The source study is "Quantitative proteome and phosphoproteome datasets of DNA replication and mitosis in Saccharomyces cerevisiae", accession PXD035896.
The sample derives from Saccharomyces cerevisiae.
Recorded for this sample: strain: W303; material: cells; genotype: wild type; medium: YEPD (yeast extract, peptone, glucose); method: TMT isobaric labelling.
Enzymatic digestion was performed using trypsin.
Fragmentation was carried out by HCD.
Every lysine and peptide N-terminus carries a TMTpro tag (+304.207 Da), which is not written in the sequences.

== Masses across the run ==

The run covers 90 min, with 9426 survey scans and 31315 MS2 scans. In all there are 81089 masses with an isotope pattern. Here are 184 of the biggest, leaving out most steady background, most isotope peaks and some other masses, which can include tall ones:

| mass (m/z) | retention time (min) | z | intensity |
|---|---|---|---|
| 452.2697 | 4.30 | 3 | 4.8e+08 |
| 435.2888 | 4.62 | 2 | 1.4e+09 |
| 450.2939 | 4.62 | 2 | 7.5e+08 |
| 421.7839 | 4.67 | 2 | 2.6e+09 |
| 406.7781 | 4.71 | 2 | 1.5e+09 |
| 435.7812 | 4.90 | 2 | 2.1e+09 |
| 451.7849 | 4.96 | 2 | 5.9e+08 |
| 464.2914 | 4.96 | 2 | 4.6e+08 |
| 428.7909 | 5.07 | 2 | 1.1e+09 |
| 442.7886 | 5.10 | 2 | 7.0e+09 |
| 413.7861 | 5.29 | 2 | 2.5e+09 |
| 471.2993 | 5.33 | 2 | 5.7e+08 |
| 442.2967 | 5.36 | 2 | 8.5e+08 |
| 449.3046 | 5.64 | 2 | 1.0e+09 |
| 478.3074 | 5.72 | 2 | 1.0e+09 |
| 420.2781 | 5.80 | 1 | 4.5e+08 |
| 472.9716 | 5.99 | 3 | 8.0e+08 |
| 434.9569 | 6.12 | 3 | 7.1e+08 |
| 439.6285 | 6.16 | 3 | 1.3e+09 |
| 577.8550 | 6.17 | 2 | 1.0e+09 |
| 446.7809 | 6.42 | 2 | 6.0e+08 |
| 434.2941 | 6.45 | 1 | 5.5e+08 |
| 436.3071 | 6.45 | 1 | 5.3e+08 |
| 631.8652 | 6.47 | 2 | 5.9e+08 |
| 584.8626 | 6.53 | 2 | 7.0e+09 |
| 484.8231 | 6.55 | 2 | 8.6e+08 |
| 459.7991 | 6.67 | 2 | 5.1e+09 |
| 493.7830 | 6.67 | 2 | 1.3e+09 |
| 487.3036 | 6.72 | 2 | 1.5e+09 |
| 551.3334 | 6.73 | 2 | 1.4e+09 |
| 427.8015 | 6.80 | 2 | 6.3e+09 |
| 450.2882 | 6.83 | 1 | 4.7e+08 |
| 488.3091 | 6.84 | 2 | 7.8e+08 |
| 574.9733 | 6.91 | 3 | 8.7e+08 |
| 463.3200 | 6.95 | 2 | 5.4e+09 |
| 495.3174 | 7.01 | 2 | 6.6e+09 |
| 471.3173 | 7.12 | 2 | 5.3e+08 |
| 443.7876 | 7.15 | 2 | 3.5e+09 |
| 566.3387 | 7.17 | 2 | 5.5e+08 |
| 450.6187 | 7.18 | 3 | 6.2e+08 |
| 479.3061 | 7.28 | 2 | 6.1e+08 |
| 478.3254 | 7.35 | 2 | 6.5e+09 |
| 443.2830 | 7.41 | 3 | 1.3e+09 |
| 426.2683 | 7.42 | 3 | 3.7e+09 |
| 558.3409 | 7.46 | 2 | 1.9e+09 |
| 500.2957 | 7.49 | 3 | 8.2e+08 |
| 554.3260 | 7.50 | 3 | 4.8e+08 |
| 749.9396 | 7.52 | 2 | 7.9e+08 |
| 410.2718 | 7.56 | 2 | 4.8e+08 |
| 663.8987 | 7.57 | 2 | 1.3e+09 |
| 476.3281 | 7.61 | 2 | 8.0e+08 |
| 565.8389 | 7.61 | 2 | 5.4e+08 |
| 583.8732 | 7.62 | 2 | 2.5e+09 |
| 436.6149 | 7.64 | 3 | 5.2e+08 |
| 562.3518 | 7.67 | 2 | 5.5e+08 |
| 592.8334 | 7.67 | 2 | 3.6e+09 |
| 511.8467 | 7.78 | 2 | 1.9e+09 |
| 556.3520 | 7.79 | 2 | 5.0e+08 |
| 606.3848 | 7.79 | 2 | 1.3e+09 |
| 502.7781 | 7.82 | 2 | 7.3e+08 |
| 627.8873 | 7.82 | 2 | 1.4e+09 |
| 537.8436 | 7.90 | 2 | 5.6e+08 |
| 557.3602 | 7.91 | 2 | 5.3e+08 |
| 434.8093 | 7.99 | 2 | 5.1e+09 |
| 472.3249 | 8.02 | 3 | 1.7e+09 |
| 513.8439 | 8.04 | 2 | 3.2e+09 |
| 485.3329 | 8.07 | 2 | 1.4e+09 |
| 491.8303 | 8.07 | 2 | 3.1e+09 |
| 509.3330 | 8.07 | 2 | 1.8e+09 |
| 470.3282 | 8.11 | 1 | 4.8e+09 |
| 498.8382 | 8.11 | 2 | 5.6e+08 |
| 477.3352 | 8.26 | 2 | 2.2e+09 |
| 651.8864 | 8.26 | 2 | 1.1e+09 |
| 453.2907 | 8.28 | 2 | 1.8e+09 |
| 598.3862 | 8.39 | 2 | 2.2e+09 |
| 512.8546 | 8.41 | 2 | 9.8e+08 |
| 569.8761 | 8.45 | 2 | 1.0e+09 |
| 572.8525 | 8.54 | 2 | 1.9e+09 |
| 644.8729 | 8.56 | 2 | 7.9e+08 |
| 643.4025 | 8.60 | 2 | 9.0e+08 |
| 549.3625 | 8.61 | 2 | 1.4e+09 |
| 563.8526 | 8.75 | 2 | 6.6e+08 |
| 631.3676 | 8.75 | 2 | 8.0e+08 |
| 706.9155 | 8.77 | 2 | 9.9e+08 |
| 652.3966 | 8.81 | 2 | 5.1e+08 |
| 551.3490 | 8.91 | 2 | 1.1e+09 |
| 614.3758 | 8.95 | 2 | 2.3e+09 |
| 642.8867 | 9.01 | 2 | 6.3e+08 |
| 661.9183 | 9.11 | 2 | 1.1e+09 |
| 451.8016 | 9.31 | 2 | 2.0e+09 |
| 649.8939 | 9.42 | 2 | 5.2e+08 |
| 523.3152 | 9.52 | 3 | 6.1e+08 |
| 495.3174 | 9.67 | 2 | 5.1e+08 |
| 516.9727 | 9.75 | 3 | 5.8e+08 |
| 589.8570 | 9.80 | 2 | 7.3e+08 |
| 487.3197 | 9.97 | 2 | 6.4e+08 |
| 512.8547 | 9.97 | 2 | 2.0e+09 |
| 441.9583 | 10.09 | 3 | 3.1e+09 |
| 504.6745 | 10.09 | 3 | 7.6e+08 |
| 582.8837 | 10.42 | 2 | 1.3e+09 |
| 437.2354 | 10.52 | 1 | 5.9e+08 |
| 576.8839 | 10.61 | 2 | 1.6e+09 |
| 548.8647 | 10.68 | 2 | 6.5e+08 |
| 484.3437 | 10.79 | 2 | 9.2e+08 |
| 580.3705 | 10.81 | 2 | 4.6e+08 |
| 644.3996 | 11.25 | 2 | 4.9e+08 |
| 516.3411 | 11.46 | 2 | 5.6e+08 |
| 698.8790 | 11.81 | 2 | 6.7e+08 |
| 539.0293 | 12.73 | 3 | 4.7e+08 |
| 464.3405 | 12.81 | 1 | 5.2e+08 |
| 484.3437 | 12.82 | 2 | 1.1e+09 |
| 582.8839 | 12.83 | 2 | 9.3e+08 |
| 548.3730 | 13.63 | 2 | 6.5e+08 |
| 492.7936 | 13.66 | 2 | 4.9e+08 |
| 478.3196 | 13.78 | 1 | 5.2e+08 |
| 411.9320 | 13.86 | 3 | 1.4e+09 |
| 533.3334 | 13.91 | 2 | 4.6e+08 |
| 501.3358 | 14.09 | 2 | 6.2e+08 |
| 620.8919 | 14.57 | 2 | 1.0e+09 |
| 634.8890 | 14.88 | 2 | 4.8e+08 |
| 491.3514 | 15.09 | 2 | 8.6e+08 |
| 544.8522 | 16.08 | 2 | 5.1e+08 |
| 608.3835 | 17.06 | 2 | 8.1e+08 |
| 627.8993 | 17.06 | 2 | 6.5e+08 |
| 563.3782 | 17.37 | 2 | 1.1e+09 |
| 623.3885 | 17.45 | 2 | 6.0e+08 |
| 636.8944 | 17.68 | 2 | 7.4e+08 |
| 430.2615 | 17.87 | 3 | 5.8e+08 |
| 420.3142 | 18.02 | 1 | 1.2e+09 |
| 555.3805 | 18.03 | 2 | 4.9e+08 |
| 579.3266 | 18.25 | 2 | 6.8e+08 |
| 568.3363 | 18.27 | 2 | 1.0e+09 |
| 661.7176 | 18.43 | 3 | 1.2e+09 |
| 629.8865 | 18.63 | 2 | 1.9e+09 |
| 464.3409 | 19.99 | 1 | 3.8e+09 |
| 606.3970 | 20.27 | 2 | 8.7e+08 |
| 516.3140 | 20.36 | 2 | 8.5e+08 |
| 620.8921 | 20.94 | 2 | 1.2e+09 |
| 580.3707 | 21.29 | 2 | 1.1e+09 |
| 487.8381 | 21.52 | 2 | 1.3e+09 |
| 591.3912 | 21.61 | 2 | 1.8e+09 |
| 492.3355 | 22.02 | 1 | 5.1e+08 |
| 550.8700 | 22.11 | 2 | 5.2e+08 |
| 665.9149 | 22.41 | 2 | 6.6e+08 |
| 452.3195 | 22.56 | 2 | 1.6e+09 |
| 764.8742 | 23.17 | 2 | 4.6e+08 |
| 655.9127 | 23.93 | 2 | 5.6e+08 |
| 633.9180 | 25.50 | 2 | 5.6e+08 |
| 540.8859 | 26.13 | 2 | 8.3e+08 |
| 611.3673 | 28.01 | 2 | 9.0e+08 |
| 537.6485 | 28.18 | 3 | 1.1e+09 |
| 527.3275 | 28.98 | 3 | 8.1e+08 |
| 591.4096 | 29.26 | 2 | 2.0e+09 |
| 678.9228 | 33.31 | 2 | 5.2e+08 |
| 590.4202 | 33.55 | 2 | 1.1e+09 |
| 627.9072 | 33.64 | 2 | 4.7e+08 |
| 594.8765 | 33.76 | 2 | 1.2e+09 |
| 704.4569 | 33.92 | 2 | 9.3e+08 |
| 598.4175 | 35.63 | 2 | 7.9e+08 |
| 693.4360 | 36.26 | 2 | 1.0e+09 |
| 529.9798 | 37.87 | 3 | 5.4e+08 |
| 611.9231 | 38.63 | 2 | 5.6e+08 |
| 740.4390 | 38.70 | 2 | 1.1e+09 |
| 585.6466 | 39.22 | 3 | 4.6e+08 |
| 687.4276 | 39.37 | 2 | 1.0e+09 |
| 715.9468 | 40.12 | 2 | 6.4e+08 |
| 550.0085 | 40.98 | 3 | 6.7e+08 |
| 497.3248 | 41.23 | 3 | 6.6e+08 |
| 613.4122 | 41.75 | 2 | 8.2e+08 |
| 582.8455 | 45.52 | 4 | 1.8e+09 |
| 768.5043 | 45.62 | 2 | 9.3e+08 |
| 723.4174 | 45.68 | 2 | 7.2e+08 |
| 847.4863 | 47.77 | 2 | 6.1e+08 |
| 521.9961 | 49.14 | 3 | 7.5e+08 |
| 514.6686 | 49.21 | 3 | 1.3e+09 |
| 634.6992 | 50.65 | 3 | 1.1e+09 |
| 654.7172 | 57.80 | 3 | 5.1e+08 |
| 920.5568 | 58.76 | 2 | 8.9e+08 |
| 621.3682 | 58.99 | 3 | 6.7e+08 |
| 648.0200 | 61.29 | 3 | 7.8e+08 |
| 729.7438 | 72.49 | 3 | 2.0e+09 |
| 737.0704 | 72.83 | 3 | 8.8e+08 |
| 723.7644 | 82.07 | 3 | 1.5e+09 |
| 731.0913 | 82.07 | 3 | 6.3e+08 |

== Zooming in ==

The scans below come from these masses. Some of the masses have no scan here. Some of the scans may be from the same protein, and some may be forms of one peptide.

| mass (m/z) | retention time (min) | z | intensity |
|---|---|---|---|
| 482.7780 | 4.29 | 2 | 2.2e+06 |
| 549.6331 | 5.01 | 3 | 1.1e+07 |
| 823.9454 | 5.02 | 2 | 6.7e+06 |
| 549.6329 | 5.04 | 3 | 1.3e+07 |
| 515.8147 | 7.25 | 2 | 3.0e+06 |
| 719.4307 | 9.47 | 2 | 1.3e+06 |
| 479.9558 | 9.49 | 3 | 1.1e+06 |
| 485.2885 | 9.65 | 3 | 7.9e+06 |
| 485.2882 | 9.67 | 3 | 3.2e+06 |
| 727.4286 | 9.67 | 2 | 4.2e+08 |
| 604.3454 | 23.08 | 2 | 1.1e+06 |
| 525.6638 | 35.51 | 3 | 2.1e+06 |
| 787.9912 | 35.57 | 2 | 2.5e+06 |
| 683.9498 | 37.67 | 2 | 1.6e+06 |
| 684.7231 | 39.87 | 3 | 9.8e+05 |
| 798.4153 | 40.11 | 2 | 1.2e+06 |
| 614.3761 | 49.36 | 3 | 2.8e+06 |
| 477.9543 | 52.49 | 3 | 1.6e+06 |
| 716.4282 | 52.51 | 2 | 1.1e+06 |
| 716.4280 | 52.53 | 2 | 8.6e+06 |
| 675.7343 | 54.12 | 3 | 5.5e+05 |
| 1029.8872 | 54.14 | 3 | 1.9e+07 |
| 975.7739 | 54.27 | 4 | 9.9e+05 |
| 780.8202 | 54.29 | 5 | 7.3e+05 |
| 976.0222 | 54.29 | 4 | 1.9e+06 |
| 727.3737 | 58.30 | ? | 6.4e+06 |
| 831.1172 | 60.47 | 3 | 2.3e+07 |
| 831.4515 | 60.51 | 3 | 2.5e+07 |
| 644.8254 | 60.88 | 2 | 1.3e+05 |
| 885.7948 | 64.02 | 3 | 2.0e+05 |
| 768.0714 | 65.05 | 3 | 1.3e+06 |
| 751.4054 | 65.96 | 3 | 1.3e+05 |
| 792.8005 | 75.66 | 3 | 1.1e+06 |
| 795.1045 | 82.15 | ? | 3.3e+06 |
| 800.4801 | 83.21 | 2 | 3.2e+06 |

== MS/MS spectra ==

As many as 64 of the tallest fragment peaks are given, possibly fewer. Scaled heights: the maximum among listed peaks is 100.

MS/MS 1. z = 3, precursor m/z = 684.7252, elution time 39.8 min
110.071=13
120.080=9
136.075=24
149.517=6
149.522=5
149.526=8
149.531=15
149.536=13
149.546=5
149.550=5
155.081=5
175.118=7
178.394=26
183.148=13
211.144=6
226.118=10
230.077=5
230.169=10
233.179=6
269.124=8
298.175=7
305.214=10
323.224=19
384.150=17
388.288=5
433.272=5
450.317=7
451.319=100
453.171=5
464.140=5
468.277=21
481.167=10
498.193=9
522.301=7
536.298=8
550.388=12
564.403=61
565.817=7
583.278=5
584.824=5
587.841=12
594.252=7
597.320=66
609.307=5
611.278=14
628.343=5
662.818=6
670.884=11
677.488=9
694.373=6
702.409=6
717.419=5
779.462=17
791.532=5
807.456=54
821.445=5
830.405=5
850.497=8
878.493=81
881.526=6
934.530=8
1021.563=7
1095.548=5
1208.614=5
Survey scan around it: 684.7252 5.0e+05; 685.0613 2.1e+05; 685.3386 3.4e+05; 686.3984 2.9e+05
Annotation:
  451.319 y1
  878.493 b5
  597.320 b2
  564.403 y2
  807.456 b4
  136.075 imm. Y
  468.277 b1
  779.462 a4
  384.150 internal PGND
  611.278 internal PGNDNL
  183.148 internal PL-CO
  587.841 y8^2+
  226.118 internal APG
  305.214 intact tag
  677.488 y3
  498.193 internal PGNDN
  850.497 a5
  269.124 internal PGN
  211.144 internal PL
  694.373 b3
  791.532 y4
  230.077 internal ND
  155.081 internal PG
ID: YEPLAPGNDNLIK (99%)

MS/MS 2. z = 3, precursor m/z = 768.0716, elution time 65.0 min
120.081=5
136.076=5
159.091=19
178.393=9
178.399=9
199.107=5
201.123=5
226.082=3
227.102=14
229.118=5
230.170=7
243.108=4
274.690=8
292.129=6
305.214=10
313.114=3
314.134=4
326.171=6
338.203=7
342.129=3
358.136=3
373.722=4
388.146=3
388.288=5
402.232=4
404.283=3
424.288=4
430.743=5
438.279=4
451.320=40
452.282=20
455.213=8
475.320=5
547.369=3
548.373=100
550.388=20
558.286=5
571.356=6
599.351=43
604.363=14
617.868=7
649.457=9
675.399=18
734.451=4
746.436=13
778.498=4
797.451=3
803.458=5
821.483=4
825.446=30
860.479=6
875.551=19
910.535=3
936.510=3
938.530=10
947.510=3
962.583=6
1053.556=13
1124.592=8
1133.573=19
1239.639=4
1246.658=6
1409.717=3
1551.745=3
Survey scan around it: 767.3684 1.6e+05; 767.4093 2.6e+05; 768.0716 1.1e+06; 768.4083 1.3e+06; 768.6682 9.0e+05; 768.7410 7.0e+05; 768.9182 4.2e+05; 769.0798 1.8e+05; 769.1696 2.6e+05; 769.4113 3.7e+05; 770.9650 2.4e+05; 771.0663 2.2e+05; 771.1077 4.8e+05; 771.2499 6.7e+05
Annotation:
  548.373 y2
  599.351 b2
  451.320 y1
  825.446 b4
  452.282 b1
  159.091 imm. W
  227.102 internal PE
  1053.556 b6
  938.530 b5
  305.214 intact tag
  274.690 y2^2+
  455.213 internal PEID
  1124.592 b7
  571.356 a2
  199.107 internal PE-CO
  201.123 internal ID-CO
  120.081 imm. F
  229.118 internal ID
  734.451 y3
  821.483 y4
  243.108 internal NQ
  424.288 a1
  910.535 a5
  936.510 y5
  797.451 a4
  358.136 internal NQD
ID: FFPEIDANQDSWPK (99%)

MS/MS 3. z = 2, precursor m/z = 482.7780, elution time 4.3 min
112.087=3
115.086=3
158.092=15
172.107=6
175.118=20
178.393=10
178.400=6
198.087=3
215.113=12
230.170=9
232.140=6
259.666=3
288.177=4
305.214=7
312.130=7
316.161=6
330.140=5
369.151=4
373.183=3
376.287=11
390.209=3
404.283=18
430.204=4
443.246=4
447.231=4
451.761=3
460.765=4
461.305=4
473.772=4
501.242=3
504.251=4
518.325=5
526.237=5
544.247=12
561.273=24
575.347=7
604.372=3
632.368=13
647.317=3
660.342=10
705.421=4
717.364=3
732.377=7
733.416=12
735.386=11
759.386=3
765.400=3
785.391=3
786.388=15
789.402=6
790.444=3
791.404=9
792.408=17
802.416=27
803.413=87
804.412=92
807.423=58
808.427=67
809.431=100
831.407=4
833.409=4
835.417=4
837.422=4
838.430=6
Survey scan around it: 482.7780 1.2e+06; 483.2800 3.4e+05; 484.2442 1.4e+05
Annotation:
  561.273 y7
  175.118 y1
  404.283 b1
  158.092 y1-NH3
  632.368 b5
  733.416 b6
  544.247 y7-NH3
  215.113 y2-NH3
  376.287 a1
  575.347 b4
  305.214 intact tag
  316.161 y3-NH3
  232.140 y2
  518.325 b3
  705.421 a6
  461.305 b2
  473.772 parent-H2O^2+
  430.204 y5-NH3
  504.251 y6
  447.231 y5
  112.087 imm. R-NH3
  373.183 y4-NH3
  390.209 y4
  790.444 b7
  604.372 a5
ID: VGGGGTGR (99%)

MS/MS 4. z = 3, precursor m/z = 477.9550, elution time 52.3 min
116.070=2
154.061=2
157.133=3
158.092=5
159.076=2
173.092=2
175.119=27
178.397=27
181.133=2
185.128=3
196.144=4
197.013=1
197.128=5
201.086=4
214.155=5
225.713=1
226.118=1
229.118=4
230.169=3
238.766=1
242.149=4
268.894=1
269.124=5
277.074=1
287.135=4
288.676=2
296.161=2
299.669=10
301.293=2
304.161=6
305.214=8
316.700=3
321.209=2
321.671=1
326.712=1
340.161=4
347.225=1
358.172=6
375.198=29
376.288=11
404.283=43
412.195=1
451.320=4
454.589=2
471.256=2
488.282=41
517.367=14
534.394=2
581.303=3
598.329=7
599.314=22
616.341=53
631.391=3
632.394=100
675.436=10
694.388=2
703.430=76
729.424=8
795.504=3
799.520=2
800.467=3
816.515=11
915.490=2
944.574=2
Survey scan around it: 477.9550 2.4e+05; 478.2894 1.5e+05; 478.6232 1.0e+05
Annotation:
  632.394 b3
  703.430 b4
  616.341 y5
  404.283 b1
  488.282 y4
  375.198 y3
  175.119 y1
  599.314 y5-NH3
  517.367 b2
  376.288 a1
  816.515 b5
  675.436 a4
  299.669 y5-H2O^2+
  729.424 y6
  305.214 intact tag
  598.329 y5-H2O
  358.172 y3-NH3
  304.161 y2
  214.155 internal LQ-CO
  158.092 y1-NH3
  242.149 internal LQ
  201.086 internal AE
  229.118 internal LD
  287.135 y2-NH3
  157.133 internal AL-CO
  185.128 internal AL
  800.467 y7
  915.490 y8
  944.574 b6
  173.092 internal AE-CO
  471.256 y4-NH3
ID: VLDALQLAER (99%)

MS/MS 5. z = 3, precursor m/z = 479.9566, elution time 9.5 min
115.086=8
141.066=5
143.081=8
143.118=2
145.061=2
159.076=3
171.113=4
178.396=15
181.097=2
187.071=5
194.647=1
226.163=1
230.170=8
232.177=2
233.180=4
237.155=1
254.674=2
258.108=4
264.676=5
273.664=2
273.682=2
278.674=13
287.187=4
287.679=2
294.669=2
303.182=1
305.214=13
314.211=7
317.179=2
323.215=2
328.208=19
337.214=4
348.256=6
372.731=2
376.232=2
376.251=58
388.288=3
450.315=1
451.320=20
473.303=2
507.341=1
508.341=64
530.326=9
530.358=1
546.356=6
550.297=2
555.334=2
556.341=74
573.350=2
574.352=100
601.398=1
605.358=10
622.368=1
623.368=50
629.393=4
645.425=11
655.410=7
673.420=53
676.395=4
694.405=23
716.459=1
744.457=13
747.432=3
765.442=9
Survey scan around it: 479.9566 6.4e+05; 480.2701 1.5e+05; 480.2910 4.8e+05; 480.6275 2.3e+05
Annotation:
  574.352 b3
  556.341 b3-H2O
  508.341 y2
  376.251 b1
  673.420 b4
  623.368 y3
  694.405 y4
  451.320 y1
  744.457 b5
  305.214 intact tag
  645.425 a4
  605.358 y3-H2O
  765.442 y5
  115.086 internal AA-CO
  143.081 internal AA
  655.410 b4-H2O
  546.356 a3
  348.256 a1
  187.071 internal AD
  258.108 internal AAD
  676.395 y4-H2O
  171.113 internal VA
  159.076 internal AD-CO
  747.432 y5-H2O
  143.118 internal VA-CO
  473.303 b2
  254.674 y2^2+
  716.459 a5
  226.163 y1^2+
  303.182 y3-H2O^2+
ID: APTVAADGK (99%)

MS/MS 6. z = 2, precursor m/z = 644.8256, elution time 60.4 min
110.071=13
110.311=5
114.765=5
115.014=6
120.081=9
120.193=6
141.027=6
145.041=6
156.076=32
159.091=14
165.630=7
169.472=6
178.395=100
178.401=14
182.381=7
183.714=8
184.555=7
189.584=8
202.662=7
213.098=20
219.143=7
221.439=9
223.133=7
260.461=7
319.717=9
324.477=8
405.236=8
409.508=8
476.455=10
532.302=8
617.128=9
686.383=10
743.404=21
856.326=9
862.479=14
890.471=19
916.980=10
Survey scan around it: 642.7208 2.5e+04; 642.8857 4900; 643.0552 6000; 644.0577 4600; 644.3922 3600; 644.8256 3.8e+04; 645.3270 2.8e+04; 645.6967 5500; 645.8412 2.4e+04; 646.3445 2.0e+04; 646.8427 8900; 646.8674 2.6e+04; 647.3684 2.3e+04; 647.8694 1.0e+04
Annotation:
  156.076 y1
  743.404 b4
  213.098 y2
  890.471 b5
  159.091 imm. W
  862.479 a5
  110.071 imm. H
  686.383 b3
  120.081 imm. F
ID: SFFGFWGH (99%)

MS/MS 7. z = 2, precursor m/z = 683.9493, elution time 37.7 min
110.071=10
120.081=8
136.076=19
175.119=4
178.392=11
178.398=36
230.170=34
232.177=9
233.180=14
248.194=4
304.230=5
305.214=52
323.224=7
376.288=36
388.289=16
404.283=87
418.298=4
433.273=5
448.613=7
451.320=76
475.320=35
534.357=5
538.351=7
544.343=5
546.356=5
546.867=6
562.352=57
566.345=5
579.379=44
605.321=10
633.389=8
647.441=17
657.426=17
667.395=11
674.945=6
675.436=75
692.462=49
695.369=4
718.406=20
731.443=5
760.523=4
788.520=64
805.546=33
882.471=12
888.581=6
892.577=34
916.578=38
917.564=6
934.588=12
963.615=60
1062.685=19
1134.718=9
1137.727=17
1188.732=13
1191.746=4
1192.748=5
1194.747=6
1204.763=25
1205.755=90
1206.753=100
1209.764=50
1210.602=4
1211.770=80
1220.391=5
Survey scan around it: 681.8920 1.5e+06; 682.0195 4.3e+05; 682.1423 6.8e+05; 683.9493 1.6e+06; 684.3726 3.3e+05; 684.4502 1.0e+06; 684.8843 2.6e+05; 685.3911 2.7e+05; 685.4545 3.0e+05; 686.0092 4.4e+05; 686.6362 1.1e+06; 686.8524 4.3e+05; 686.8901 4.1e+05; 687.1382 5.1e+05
Annotation:
  404.283 b1
  451.320 y1
  675.436 b4
  788.520 b5
  963.615 y6
  562.352 b3
  305.214 intact tag
  692.462 y3
  579.379 y2
  916.578 b6
  376.288 a1
  475.320 b2
  892.577 y5
  805.546 y4
  657.426 b4-H2O
  647.441 a4
  888.581 a6
  674.945 parent-H2O^2+
  534.357 a3
  544.343 b3-H2O
  760.523 a5
ID: VASLLQK (99%)

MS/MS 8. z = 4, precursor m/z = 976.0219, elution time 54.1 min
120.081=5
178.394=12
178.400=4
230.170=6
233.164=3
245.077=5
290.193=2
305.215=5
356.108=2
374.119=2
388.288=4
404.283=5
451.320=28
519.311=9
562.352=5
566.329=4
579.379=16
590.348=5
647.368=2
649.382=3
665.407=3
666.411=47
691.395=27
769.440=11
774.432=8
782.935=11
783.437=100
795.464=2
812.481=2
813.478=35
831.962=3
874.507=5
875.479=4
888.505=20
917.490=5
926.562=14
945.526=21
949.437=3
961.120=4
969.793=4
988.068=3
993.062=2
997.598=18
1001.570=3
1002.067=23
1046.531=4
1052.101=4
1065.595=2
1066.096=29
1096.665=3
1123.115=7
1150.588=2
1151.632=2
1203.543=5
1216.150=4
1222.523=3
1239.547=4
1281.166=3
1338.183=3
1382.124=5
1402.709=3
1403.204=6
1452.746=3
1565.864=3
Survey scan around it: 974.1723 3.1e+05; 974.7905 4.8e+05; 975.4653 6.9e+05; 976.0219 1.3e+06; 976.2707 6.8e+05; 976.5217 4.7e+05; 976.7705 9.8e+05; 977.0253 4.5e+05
Annotation:
  783.437 b9^2+
  666.411 y3
  813.478 y4
  1066.096 b14^2+
  451.320 y1
  691.395 b4
  1002.067 b13^2+
  945.526 b12^2+
  888.505 b11^2+
  997.598 y6
  579.379 y2
  926.562 y5
  519.311 b2
  774.432 b9-H2O^2+
  1123.115 b15^2+
  1403.204 b20^2+ isotope
  305.215 intact tag
  917.490 b6
  590.348 b3
  120.081 imm. F
  245.077 internal ED
  562.352 a3
  404.283 b1
  1216.150 b17^2+
  1046.531 b7
  875.479 internal PEESK
  566.329 internal PINLQ
  831.962 b10^2+
  1565.864 b9
  1096.665 y7
  1402.709 b20^2+
  1338.183 b19^2+
  649.382 y3-NH3
  1452.746 y10-NH3
  993.062 b13-H2O^2+
  1151.632 b16^2+
  374.119 internal EED
  356.108 internal EED-H2O
  795.464 y4-H2O
  290.193 y2^2+
ID: VDATPEESKPINLQNGEEDEVALFSQK with an M+1 precursor (99%)

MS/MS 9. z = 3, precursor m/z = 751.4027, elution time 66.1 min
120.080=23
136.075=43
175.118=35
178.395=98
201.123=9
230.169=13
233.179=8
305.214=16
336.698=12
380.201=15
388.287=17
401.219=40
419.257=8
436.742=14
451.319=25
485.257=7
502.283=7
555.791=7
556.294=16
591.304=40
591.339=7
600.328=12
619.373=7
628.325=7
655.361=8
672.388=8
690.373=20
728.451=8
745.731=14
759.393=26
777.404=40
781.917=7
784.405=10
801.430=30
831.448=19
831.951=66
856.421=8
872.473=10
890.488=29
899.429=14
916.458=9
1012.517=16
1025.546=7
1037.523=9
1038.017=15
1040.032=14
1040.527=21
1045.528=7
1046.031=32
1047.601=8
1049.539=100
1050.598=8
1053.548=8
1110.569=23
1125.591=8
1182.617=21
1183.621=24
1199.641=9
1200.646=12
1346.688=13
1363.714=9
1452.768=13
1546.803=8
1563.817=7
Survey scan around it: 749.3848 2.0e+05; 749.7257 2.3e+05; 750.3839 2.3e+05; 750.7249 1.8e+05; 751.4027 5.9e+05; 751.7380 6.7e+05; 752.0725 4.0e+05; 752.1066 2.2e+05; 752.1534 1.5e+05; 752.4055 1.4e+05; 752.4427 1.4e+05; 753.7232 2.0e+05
Annotation:
  136.075 imm. Y
  401.219 y7^2+
  777.404 b5
  591.304 b3
  175.118 y1
  801.430 y7
  890.488 b6
  759.393 b5-H2O
  1183.621 y11-NH3 isotope
  1110.569 b8
  1182.617 y11-NH3
  690.373 b4
  831.448 y15^2+
  305.214 intact tag
  1012.517 y9-NH3
  556.294 y5-NH3
  745.731 parent-NH3^3+
  899.429 y8-NH3
  336.698 y6^2+
  600.328 y11^2+
  1200.646 y11 isotope
  872.473 b6-H2O
  784.405 y7-NH3
  1199.641 y11
  201.123 internal SL
  916.458 y8
  672.388 y6
  655.361 y6-NH3
  1053.548 b7
  1125.591 y10-NH3
  419.257 b1
  502.283 y4
  781.917 y14^2+
  485.257 y4-NH3
ID: NGDVSLYGLLDEVANGRR (99%)

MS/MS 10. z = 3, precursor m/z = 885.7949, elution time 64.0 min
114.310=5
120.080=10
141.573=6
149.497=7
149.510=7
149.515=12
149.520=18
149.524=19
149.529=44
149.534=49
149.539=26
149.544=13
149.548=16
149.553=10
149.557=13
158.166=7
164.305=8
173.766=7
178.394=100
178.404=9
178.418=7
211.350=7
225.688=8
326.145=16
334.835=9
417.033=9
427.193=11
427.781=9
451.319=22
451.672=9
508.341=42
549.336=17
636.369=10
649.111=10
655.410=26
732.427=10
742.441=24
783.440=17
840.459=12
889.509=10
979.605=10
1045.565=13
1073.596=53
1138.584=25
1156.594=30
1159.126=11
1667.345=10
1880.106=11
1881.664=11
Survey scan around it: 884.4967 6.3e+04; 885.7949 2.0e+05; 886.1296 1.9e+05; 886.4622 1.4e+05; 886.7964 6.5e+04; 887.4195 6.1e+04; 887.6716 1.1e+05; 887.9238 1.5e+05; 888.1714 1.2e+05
Annotation:
  1073.596 y7
  508.341 y2
  1156.594 b8
  655.410 y3
  1138.584 b8-H2O
  742.441 y4
  451.319 y1
  783.440 b4
  549.336 b2
  326.145 internal PNN
  840.459 b5
  427.193 internal SQPN
  889.509 y5
  636.369 b3
  120.080 imm. F
ID: PFSFGTSQPNNTPSFSFGK (99%)

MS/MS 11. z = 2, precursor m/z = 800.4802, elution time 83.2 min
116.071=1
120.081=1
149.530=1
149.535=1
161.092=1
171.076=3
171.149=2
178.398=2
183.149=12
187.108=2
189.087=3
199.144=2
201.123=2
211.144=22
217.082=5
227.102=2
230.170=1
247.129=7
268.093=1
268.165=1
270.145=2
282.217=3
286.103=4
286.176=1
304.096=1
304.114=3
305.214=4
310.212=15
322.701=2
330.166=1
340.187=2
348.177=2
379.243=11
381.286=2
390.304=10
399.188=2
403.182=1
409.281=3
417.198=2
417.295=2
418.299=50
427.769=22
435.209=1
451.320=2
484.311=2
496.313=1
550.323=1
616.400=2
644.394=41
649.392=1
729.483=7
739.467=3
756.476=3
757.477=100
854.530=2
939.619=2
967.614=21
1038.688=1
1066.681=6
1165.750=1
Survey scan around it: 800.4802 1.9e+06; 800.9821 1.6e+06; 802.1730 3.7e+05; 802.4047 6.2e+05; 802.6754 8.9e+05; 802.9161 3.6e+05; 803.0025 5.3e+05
Annotation:
  757.477 b4
  418.299 b1
  644.394 b3
  211.144 internal IP
  967.614 b6
  310.212 internal PLV
  183.149 internal IP-CO
  390.304 a1
  729.483 a4
  247.129 y2
  1066.681 b7
  217.082 internal TD
  305.214 intact tag
  286.103 internal STD-H2O
  189.087 internal ST
  171.076 internal ST-H2O
  409.281 internal PLVV
  304.114 internal STD
  739.467 b4-H2O
  187.108 internal VS
  227.102 internal PE
  340.187 internal PEI
  939.619 a6
  171.149 internal VV-CO
  199.144 internal VV
  616.400 a3
  348.177 y3
  417.198 y4-H2O
  854.530 b5
  330.166 y3-H2O
  550.323 internal PEIPL
  649.392 internal PEIPLV
  286.176 internal VVS
  1165.750 b8
  268.165 internal VVS-H2O
  403.182 internal VSTD
  161.092 internal ST-CO
  1038.688 a7
  435.209 y4
  496.313 internal PLVVS
ID: IPEIPLVVSTDL (99%)

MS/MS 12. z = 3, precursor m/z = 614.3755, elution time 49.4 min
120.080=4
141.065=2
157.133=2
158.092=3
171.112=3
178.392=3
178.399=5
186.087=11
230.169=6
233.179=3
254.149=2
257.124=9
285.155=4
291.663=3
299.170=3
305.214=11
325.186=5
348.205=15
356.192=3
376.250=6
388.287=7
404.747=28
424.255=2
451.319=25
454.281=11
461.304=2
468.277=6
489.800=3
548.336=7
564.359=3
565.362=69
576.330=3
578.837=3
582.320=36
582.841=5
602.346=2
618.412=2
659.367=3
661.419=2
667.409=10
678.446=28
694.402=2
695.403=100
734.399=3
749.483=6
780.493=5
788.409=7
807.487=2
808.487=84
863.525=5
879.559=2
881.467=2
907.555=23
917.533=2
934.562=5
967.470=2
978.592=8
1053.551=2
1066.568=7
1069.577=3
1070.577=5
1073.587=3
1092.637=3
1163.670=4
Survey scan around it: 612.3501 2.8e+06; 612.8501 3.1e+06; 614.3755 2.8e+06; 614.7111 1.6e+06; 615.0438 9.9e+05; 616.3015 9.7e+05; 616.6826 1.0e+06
Annotation:
  695.403 b3
  808.487 b4
  565.362 y2
  582.320 b2
  678.446 y3
  451.319 y1
  907.555 b5
  186.087 internal AN
  305.214 intact tag
  667.409 a3
  257.124 internal ANA
  978.592 b6
  548.336 y2-NH3
  468.277 b1
  749.483 y4
  780.493 a4
  863.525 y5
  934.562 y6
  285.155 internal VAN
  1163.670 b8
  356.192 internal VANA
  158.092 internal AN-CO
  299.170 internal NAI
  1092.637 b7
  171.112 internal VA
  661.419 y3-NH3
  917.533 y6-NH3
  879.559 a5
ID: YNLLVANAINK (99%)

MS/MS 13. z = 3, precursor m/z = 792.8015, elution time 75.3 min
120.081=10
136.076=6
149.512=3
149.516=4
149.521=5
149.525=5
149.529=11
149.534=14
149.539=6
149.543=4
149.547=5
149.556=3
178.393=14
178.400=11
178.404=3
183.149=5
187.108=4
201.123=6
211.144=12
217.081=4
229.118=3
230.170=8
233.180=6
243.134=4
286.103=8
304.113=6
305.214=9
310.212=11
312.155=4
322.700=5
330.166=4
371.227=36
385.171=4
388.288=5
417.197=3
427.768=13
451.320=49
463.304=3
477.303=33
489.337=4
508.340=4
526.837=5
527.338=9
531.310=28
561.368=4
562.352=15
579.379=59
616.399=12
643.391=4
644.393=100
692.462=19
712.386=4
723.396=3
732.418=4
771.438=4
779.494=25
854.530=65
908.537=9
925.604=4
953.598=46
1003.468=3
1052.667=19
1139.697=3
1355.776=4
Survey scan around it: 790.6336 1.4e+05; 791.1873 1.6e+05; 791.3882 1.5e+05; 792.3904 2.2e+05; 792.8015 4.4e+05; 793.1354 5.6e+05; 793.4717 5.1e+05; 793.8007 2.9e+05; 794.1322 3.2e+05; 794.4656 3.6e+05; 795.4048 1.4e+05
Annotation:
  644.393 b3
  854.530 b5
  579.379 y2
  451.320 y1
  953.598 b6
  531.310 b2
  779.494 y4
  692.462 y3
  1052.667 b7
  562.352 y2-NH3
  616.399 a3
  211.144 internal IP
  310.212 internal PLV
  908.537 y5
  305.214 intact tag
  286.103 internal STD-H2O
  201.123 internal SI
  304.113 internal STD
  183.149 internal IP-CO
  925.604 a6
  1355.776 b10
  187.108 internal VS
  561.368 y2-H2O
  312.155 internal TDL-H2O
  243.134 internal EI
  330.166 internal TDL
  217.081 internal TD
  1139.697 b8
  417.197 internal STDL
  229.118 internal DL
ID: PEIPLVVSTDLESIQK (99%)

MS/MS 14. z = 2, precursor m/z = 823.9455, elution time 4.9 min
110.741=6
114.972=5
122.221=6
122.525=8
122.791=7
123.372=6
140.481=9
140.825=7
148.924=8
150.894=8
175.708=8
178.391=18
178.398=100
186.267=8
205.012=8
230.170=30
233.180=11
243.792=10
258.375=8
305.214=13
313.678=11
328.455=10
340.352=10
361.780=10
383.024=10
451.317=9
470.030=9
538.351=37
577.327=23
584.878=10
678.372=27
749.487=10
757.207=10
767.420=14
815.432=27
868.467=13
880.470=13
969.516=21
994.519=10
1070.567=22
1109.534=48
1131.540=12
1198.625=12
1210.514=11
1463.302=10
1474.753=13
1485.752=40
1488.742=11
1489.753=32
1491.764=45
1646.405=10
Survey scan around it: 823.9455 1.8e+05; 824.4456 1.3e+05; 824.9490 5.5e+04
Annotation:
  1109.534 b8
  538.351 y2
  815.432 parent-NH3^2+
  678.372 b4
  577.327 b3
  1070.567 y7
  969.516 y6
  767.420 y4
  868.467 y5
  305.214 intact tag
  880.470 b6
  1198.625 y8
  994.519 b7
  451.317 y1
ID: SGQTTTNDSK (85%)

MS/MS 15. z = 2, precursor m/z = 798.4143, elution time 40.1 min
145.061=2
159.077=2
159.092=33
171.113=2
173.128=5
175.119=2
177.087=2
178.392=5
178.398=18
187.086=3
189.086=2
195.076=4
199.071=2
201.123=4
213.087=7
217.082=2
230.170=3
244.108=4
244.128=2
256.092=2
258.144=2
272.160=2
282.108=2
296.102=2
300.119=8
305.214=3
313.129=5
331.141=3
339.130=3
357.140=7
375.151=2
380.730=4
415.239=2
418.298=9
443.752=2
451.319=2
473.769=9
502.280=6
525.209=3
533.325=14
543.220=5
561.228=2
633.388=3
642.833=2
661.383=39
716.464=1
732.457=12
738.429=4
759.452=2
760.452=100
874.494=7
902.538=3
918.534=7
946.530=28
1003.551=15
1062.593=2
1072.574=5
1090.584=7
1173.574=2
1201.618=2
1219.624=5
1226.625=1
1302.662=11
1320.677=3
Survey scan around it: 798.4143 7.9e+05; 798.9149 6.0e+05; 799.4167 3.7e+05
Annotation:
  760.452 b4
  661.383 b3
  159.092 imm. W
  946.530 b5
  1003.551 b6
  533.325 b2
  732.457 a4
  1302.662 b9-H2O
  418.298 b1
  1090.584 b7
  918.534 a5
  1072.574 b7-H2O
  173.128 internal TV-CO
  1219.624 b8
  313.129 internal WGS-H2O
  201.123 internal TV
  244.108 internal WG
  305.214 intact tag
  1320.677 b9
  633.388 a3
  331.141 internal WGS
  171.113 internal VA
  258.144 y3-H2O
  199.071 internal SE-H2O
  375.151 internal GSET
  145.061 internal GS
  217.082 internal SE
  1062.593 a7
  159.077 y2-H2O
  189.086 internal SE-CO
  1201.618 b8-H2O
  177.087 y2
  272.160 internal TVA
ID: LDQVWGSETVAS (99%)

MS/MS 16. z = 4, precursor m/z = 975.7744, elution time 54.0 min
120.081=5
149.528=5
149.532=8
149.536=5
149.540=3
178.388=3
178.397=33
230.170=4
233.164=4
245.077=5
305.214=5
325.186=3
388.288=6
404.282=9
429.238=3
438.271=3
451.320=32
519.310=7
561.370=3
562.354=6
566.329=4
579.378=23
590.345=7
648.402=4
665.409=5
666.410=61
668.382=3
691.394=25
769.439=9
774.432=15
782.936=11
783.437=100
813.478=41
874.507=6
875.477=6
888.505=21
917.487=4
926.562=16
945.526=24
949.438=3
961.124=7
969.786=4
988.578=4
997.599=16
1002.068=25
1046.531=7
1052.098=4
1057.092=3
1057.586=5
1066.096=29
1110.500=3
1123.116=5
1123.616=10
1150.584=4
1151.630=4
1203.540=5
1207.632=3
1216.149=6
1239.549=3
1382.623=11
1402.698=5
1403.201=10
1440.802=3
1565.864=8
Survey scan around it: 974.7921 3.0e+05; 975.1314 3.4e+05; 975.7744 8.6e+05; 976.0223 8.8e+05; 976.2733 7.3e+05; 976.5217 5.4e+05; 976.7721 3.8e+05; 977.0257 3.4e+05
Annotation:
  783.437 b9^2+
  666.410 y3
  813.478 y4
  451.320 y1
  1066.096 b14^2+
  691.394 b4
  1002.068 b13^2+
  945.526 b12^2+
  579.378 y2
  888.505 b11^2+
  997.599 y6
  926.562 y5
  774.432 b9-H2O^2+
  1403.201 b20^2+ isotope
  1123.616 b15^2+ isotope
  404.282 b1
  1565.864 b9
  1046.531 b7
  519.310 b2
  590.345 b3
  562.354 a3
  1216.149 b17^2+
  875.477 internal PEESK
  1123.116 b15^2+
  305.214 intact tag
  1057.586 b14-NH3^2+
  120.081 imm. F
  245.077 internal ED
  1402.698 b20^2+
  917.487 b6
  1151.630 b16^2+
  566.329 internal PINLQ
  648.402 y3-H2O
  325.186 internal PIN
  1207.632 b17-NH3^2+
  1057.092 b14-H2O^2+
  438.271 internal PINL
  561.370 y2-H2O
ID: VDATPEESKPINLQNGEEDEVALFSQK (99%)

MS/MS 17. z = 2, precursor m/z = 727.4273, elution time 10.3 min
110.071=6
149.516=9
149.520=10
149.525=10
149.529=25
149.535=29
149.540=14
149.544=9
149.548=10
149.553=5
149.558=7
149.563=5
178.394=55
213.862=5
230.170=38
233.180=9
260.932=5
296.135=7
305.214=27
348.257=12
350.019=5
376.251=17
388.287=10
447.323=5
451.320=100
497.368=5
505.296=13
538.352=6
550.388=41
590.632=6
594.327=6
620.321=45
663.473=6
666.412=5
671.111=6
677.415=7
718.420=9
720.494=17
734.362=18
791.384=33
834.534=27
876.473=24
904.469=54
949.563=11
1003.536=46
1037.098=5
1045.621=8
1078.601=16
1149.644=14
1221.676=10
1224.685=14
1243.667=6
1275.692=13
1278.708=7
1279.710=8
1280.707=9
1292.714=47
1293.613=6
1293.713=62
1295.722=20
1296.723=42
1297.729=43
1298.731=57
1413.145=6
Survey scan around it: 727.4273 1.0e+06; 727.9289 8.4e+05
Annotation:
  451.320 y1
  904.469 b6
  1003.536 b7
  620.321 b3
  550.388 y2
  791.384 b5
  305.214 intact tag
  834.534 y5
  876.473 a6
  734.362 b4
  376.251 b1
  720.494 y4
  1078.601 y7
  505.296 b2
  348.257 a1
  949.563 y6
  718.420 parent-H2O^2+
  663.473 y3
ID: AEDNGIVK (99%)

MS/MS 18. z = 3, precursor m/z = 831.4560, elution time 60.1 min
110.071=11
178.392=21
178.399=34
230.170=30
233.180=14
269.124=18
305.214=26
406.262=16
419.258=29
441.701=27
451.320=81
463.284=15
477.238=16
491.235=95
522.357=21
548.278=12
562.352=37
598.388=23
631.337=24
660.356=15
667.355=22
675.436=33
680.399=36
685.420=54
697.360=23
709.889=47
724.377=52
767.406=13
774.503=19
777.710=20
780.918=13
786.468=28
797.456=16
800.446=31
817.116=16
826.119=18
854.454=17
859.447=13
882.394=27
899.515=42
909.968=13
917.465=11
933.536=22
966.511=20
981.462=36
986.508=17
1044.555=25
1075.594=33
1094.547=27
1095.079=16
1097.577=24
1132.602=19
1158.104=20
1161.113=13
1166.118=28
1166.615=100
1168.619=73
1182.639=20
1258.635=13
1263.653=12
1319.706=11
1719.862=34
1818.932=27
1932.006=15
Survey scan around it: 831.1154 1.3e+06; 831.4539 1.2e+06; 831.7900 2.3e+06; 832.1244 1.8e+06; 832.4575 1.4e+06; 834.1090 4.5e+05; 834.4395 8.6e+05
Annotation:
  451.320 y1
  685.420 y3
  899.515 y5
  981.462 b7
  800.446 y4
  882.394 b6
  1094.547 b8
  305.214 intact tag
  598.388 y2
  917.465 b7-CH4SO
ID: SDGM[Oxidation]GNVLLNATVVDSFK with an M+1 precursor (85%)

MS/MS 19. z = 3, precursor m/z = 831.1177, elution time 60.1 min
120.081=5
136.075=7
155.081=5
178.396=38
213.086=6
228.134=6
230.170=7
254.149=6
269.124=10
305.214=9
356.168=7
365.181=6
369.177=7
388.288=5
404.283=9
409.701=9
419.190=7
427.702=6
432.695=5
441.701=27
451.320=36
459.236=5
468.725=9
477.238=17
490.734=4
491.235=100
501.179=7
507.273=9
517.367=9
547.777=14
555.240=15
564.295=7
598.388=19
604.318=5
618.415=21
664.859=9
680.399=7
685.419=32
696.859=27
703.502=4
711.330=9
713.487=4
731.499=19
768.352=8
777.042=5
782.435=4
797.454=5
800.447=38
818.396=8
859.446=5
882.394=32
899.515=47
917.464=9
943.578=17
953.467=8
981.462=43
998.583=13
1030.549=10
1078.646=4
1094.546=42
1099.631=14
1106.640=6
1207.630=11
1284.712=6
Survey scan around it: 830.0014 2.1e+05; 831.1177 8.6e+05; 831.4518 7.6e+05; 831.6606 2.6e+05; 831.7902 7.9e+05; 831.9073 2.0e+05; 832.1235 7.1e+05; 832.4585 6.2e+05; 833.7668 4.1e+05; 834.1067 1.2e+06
Annotation:
  899.515 y5
  981.462 b7
  1094.546 b8
  800.447 y4
  451.320 y1
  882.394 b6
  685.419 y3
  598.388 y2
  1099.631 y7
  998.583 y6
  1207.630 b9
  1030.549 b8-CH4SO
  507.273 b2
  711.330 b4
  917.464 b7-CH4SO
  305.214 intact tag
  768.352 b5
  818.396 b6-CH4SO
  953.467 a7
  564.295 b3
  1284.712 y9
  228.134 internal LN
  120.081 imm. F
  782.435 y4-H2O
ID: SDGM[Oxidation]GNVLLNATVVDSFK (99%)

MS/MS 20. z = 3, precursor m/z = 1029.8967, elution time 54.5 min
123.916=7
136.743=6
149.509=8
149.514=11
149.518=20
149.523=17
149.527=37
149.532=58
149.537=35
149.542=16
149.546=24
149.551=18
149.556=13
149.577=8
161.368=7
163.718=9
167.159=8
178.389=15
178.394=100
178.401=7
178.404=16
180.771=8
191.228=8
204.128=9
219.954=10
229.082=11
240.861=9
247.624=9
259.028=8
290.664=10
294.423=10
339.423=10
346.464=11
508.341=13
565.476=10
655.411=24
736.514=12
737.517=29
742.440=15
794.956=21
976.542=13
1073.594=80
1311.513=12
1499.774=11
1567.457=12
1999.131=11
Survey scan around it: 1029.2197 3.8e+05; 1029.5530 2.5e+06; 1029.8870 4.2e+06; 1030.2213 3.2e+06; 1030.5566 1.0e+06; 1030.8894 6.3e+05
Against scan 10, this peptide measures about 432.31 Da heavier. Shared peaks include that scan's y2, y3, y4 and y7.
Annotation:
  1073.594 y7
  737.517 b1
  655.411 y3
  794.956 b9^2+
  742.440 y4
  508.341 y2
  976.542 y6
  1499.774 y11
ID: KPFSFGTSQPNNTPSFSFGK (90%)

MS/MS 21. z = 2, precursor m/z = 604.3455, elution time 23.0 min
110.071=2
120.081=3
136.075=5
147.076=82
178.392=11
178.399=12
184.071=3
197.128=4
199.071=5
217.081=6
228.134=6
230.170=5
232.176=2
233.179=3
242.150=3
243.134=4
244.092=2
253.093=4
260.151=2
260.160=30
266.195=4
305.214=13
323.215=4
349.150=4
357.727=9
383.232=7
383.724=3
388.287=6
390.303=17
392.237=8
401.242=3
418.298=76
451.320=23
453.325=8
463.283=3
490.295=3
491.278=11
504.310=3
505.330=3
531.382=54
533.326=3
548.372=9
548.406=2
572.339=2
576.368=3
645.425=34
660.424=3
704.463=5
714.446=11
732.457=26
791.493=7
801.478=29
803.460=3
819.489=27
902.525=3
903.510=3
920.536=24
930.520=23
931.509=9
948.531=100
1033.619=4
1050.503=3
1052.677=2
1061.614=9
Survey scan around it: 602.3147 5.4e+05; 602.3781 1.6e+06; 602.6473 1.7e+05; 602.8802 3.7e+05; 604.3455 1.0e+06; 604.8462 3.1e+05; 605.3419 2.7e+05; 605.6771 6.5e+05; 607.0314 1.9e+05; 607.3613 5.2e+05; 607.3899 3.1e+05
Annotation:
  948.531 b6
  147.076 y1
  418.298 b1
  531.382 b2
  645.425 b3
  260.160 y2
  801.478 b5-H2O
  819.489 b5
  732.457 b4
  920.536 a6
  930.520 b6-H2O
  390.303 a1
  305.214 intact tag
  714.446 b4-H2O
  1061.614 b7
  931.509 b6-NH3
  791.493 a5
  217.081 internal SE
  228.134 internal IN
  704.463 a4
  199.071 internal SE-H2O
  1033.619 a7
  243.134 y2-NH3
  242.150 y2-H2O
ID: IINSSEIQ (99%)

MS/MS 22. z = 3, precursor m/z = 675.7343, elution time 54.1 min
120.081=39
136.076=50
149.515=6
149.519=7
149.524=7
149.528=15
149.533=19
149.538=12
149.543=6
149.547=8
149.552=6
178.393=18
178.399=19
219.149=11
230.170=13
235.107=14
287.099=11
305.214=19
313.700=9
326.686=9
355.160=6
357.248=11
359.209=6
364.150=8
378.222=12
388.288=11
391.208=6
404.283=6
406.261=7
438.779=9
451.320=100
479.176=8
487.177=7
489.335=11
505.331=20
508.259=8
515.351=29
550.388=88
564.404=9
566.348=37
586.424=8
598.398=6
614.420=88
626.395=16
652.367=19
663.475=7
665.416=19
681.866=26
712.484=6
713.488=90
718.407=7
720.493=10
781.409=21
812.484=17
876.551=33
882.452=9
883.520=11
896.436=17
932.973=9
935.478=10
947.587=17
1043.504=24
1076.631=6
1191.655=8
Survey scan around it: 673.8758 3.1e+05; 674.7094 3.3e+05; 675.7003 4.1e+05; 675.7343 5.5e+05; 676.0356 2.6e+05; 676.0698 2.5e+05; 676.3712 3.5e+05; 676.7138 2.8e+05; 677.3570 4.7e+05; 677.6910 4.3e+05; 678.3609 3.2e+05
Compared with scan 17, the neutral mass is about 571.34 Da heavier. The peaks in common include that scan's y1, y2, y3 and y4. Shifted by that mass: scan 17's b1 to 947.587 (b6 here), b2 to 1076.631 (b7 here), b3 to 1191.655 (b8 here).
Annotation:
  451.320 y1
  713.488 b4
  550.388 y2
  614.420 b3
  136.076 imm. Y
  876.551 b5
  515.351 b2
  305.214 intact tag
  947.587 b6
  235.107 internal YA
  287.099 internal DNG
  720.493 y4
  1191.655 b8
  364.150 internal YAE
  586.424 a3
  479.176 internal YAED
  663.475 y3
  1076.631 b7
ID: PLVVYAEDNGIVK (99%)

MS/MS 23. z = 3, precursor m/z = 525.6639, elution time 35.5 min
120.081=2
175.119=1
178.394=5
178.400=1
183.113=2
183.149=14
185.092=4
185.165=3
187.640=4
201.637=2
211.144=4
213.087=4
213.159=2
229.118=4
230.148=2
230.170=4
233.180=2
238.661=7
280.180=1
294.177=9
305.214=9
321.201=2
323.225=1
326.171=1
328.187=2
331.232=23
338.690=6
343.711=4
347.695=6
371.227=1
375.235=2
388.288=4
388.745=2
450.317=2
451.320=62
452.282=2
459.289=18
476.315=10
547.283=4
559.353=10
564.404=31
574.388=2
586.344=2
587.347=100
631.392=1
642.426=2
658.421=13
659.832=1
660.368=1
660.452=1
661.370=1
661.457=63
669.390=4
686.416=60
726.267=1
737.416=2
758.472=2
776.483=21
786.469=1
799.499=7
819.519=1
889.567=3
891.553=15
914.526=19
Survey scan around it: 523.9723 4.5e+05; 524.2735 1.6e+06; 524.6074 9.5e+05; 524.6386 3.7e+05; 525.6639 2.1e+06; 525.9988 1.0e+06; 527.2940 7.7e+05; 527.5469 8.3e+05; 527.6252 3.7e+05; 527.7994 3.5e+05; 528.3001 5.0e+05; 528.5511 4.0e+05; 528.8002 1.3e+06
Annotation:
  587.347 b3
  661.457 y3
  451.320 y1
  686.416 b4
  564.404 y2
  331.232 y3^2+
  776.483 y4
  914.526 b6
  459.289 b2
  183.149 internal PL-CO
  658.421 a4
  559.353 a3
  305.214 intact tag
  799.499 b5
  229.118 internal ID
  185.092 internal DP-CO
  669.390 b4-NH3
  211.144 internal PL
  213.087 internal DP
  185.165 internal VI-CO
  889.567 y5
  328.187 internal VID
  388.745 y4^2+
  213.159 internal VI
  758.472 y4-H2O
  326.171 internal IDP
ID: PGQVIDPLK (99%)

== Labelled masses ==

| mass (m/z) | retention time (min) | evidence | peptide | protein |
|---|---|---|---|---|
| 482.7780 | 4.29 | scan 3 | VGGGGTGR | RPL4A (or a close relative) |
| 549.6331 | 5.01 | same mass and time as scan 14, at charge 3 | SGQTTTNDSK | - |
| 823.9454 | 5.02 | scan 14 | SGQTTTNDSK | - |
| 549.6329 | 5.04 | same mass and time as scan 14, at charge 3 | SGQTTTNDSK | - |
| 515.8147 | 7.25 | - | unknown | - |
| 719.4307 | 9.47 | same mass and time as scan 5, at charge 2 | APTVAADGK | NUP2 |
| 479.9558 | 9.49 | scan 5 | APTVAADGK | NUP2 |
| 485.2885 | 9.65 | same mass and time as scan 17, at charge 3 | AEDNGIVK | RPL4A (or a close relative) |
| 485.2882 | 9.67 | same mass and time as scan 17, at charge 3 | AEDNGIVK | RPL4A (or a close relative) |
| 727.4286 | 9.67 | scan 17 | AEDNGIVK | RPL4A (or a close relative) |
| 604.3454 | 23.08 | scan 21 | IINSSEIQ | RPL4A (or a close relative) |
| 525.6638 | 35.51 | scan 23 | PGQVIDPLK | UTP14 |
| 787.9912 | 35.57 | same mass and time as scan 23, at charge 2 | PGQVIDPLK | UTP14 |
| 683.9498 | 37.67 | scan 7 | VASLLQK | CEF1 |
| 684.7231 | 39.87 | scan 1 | YEPLAPGNDNLIK | NUP2 |
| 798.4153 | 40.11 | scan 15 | LDQVWGSETVAS | RPL4A (or a close relative) |
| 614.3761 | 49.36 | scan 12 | YNLLVANAINK | CEF1 |
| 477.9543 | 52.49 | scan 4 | VLDALQLAER | UTP14 |
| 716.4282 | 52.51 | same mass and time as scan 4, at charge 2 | VLDALQLAER | UTP14 |
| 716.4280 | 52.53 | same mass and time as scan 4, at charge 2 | VLDALQLAER | UTP14 |
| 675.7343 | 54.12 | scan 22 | PLVVYAEDNGIVK | RPL4A (or a close relative) |
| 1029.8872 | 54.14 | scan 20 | KPFSFGTSQPNNTPSFSFGK | NUP2 |
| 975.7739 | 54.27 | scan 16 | VDATPEESKPINLQNGEEDEVALFSQK | NUP2 |
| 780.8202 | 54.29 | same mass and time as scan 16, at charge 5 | VDATPEESKPINLQNGEEDEVALFSQK | NUP2 |
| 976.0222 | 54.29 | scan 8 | VDATPEESKPINLQNGEEDEVALFSQK with an M+1 precursor | NUP2 |
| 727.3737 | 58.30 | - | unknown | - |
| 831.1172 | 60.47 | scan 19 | SDGM[Oxidation]GNVLLNATVVDSFK | NUP2 |
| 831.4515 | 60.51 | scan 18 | SDGM[Oxidation]GNVLLNATVVDSFK with an M+1 precursor | NUP2 |
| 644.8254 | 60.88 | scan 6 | SFFGFWGH | YML037C |
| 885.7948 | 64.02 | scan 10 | PFSFGTSQPNNTPSFSFGK | NUP2 |
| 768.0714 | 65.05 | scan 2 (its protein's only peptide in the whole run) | FFPEIDANQDSWPK | MRPL7 (rests on one peptide) |
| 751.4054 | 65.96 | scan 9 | NGDVSLYGLLDEVANGRR | YML037C |
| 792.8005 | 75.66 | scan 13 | PEIPLVVSTDLESIQK | RPL4A (or a close relative) |
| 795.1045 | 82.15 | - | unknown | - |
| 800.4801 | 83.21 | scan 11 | IPEIPLVVSTDL | RPL4A (or a close relative) |

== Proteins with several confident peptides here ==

- Scans 1, 5, 8, 10, 16, 18, 19 and 20: 6 peptides of Nucleoporin NUP2 (NUP2, P32499). These scans cover residues 509-528, 587-613 and 652-691 of its 720 residues.
- Scans 3, 11, 13, 15, 17, 21 and 22: 7 peptides of Large ribosomal subunit protein uL4A (RPL4A, P10664). These scans cover residues 77-84, 145-161, 205-217, 258-269 and 289-296 of its 362 residues. Each could also come from a close relative.
- Scans 4 and 23: 2 peptides of U3 small nucleolar RNA-associated protein 14 (UTP14, Q04500). These scans cover residues 16-25 and 887-895 of its 899 residues.
- Scans 6 and 9: 2 peptides of Uncharacterized protein YML037C (YML037C, Q03703). These scans cover residues 26-43 and 216-223 of its 340 residues.
- Scans 7 and 12: 2 peptides of Pre-mRNA-splicing factor CEF1 (CEF1, Q03654). These scans cover residues 36-42 and 455-465 of its 590 residues.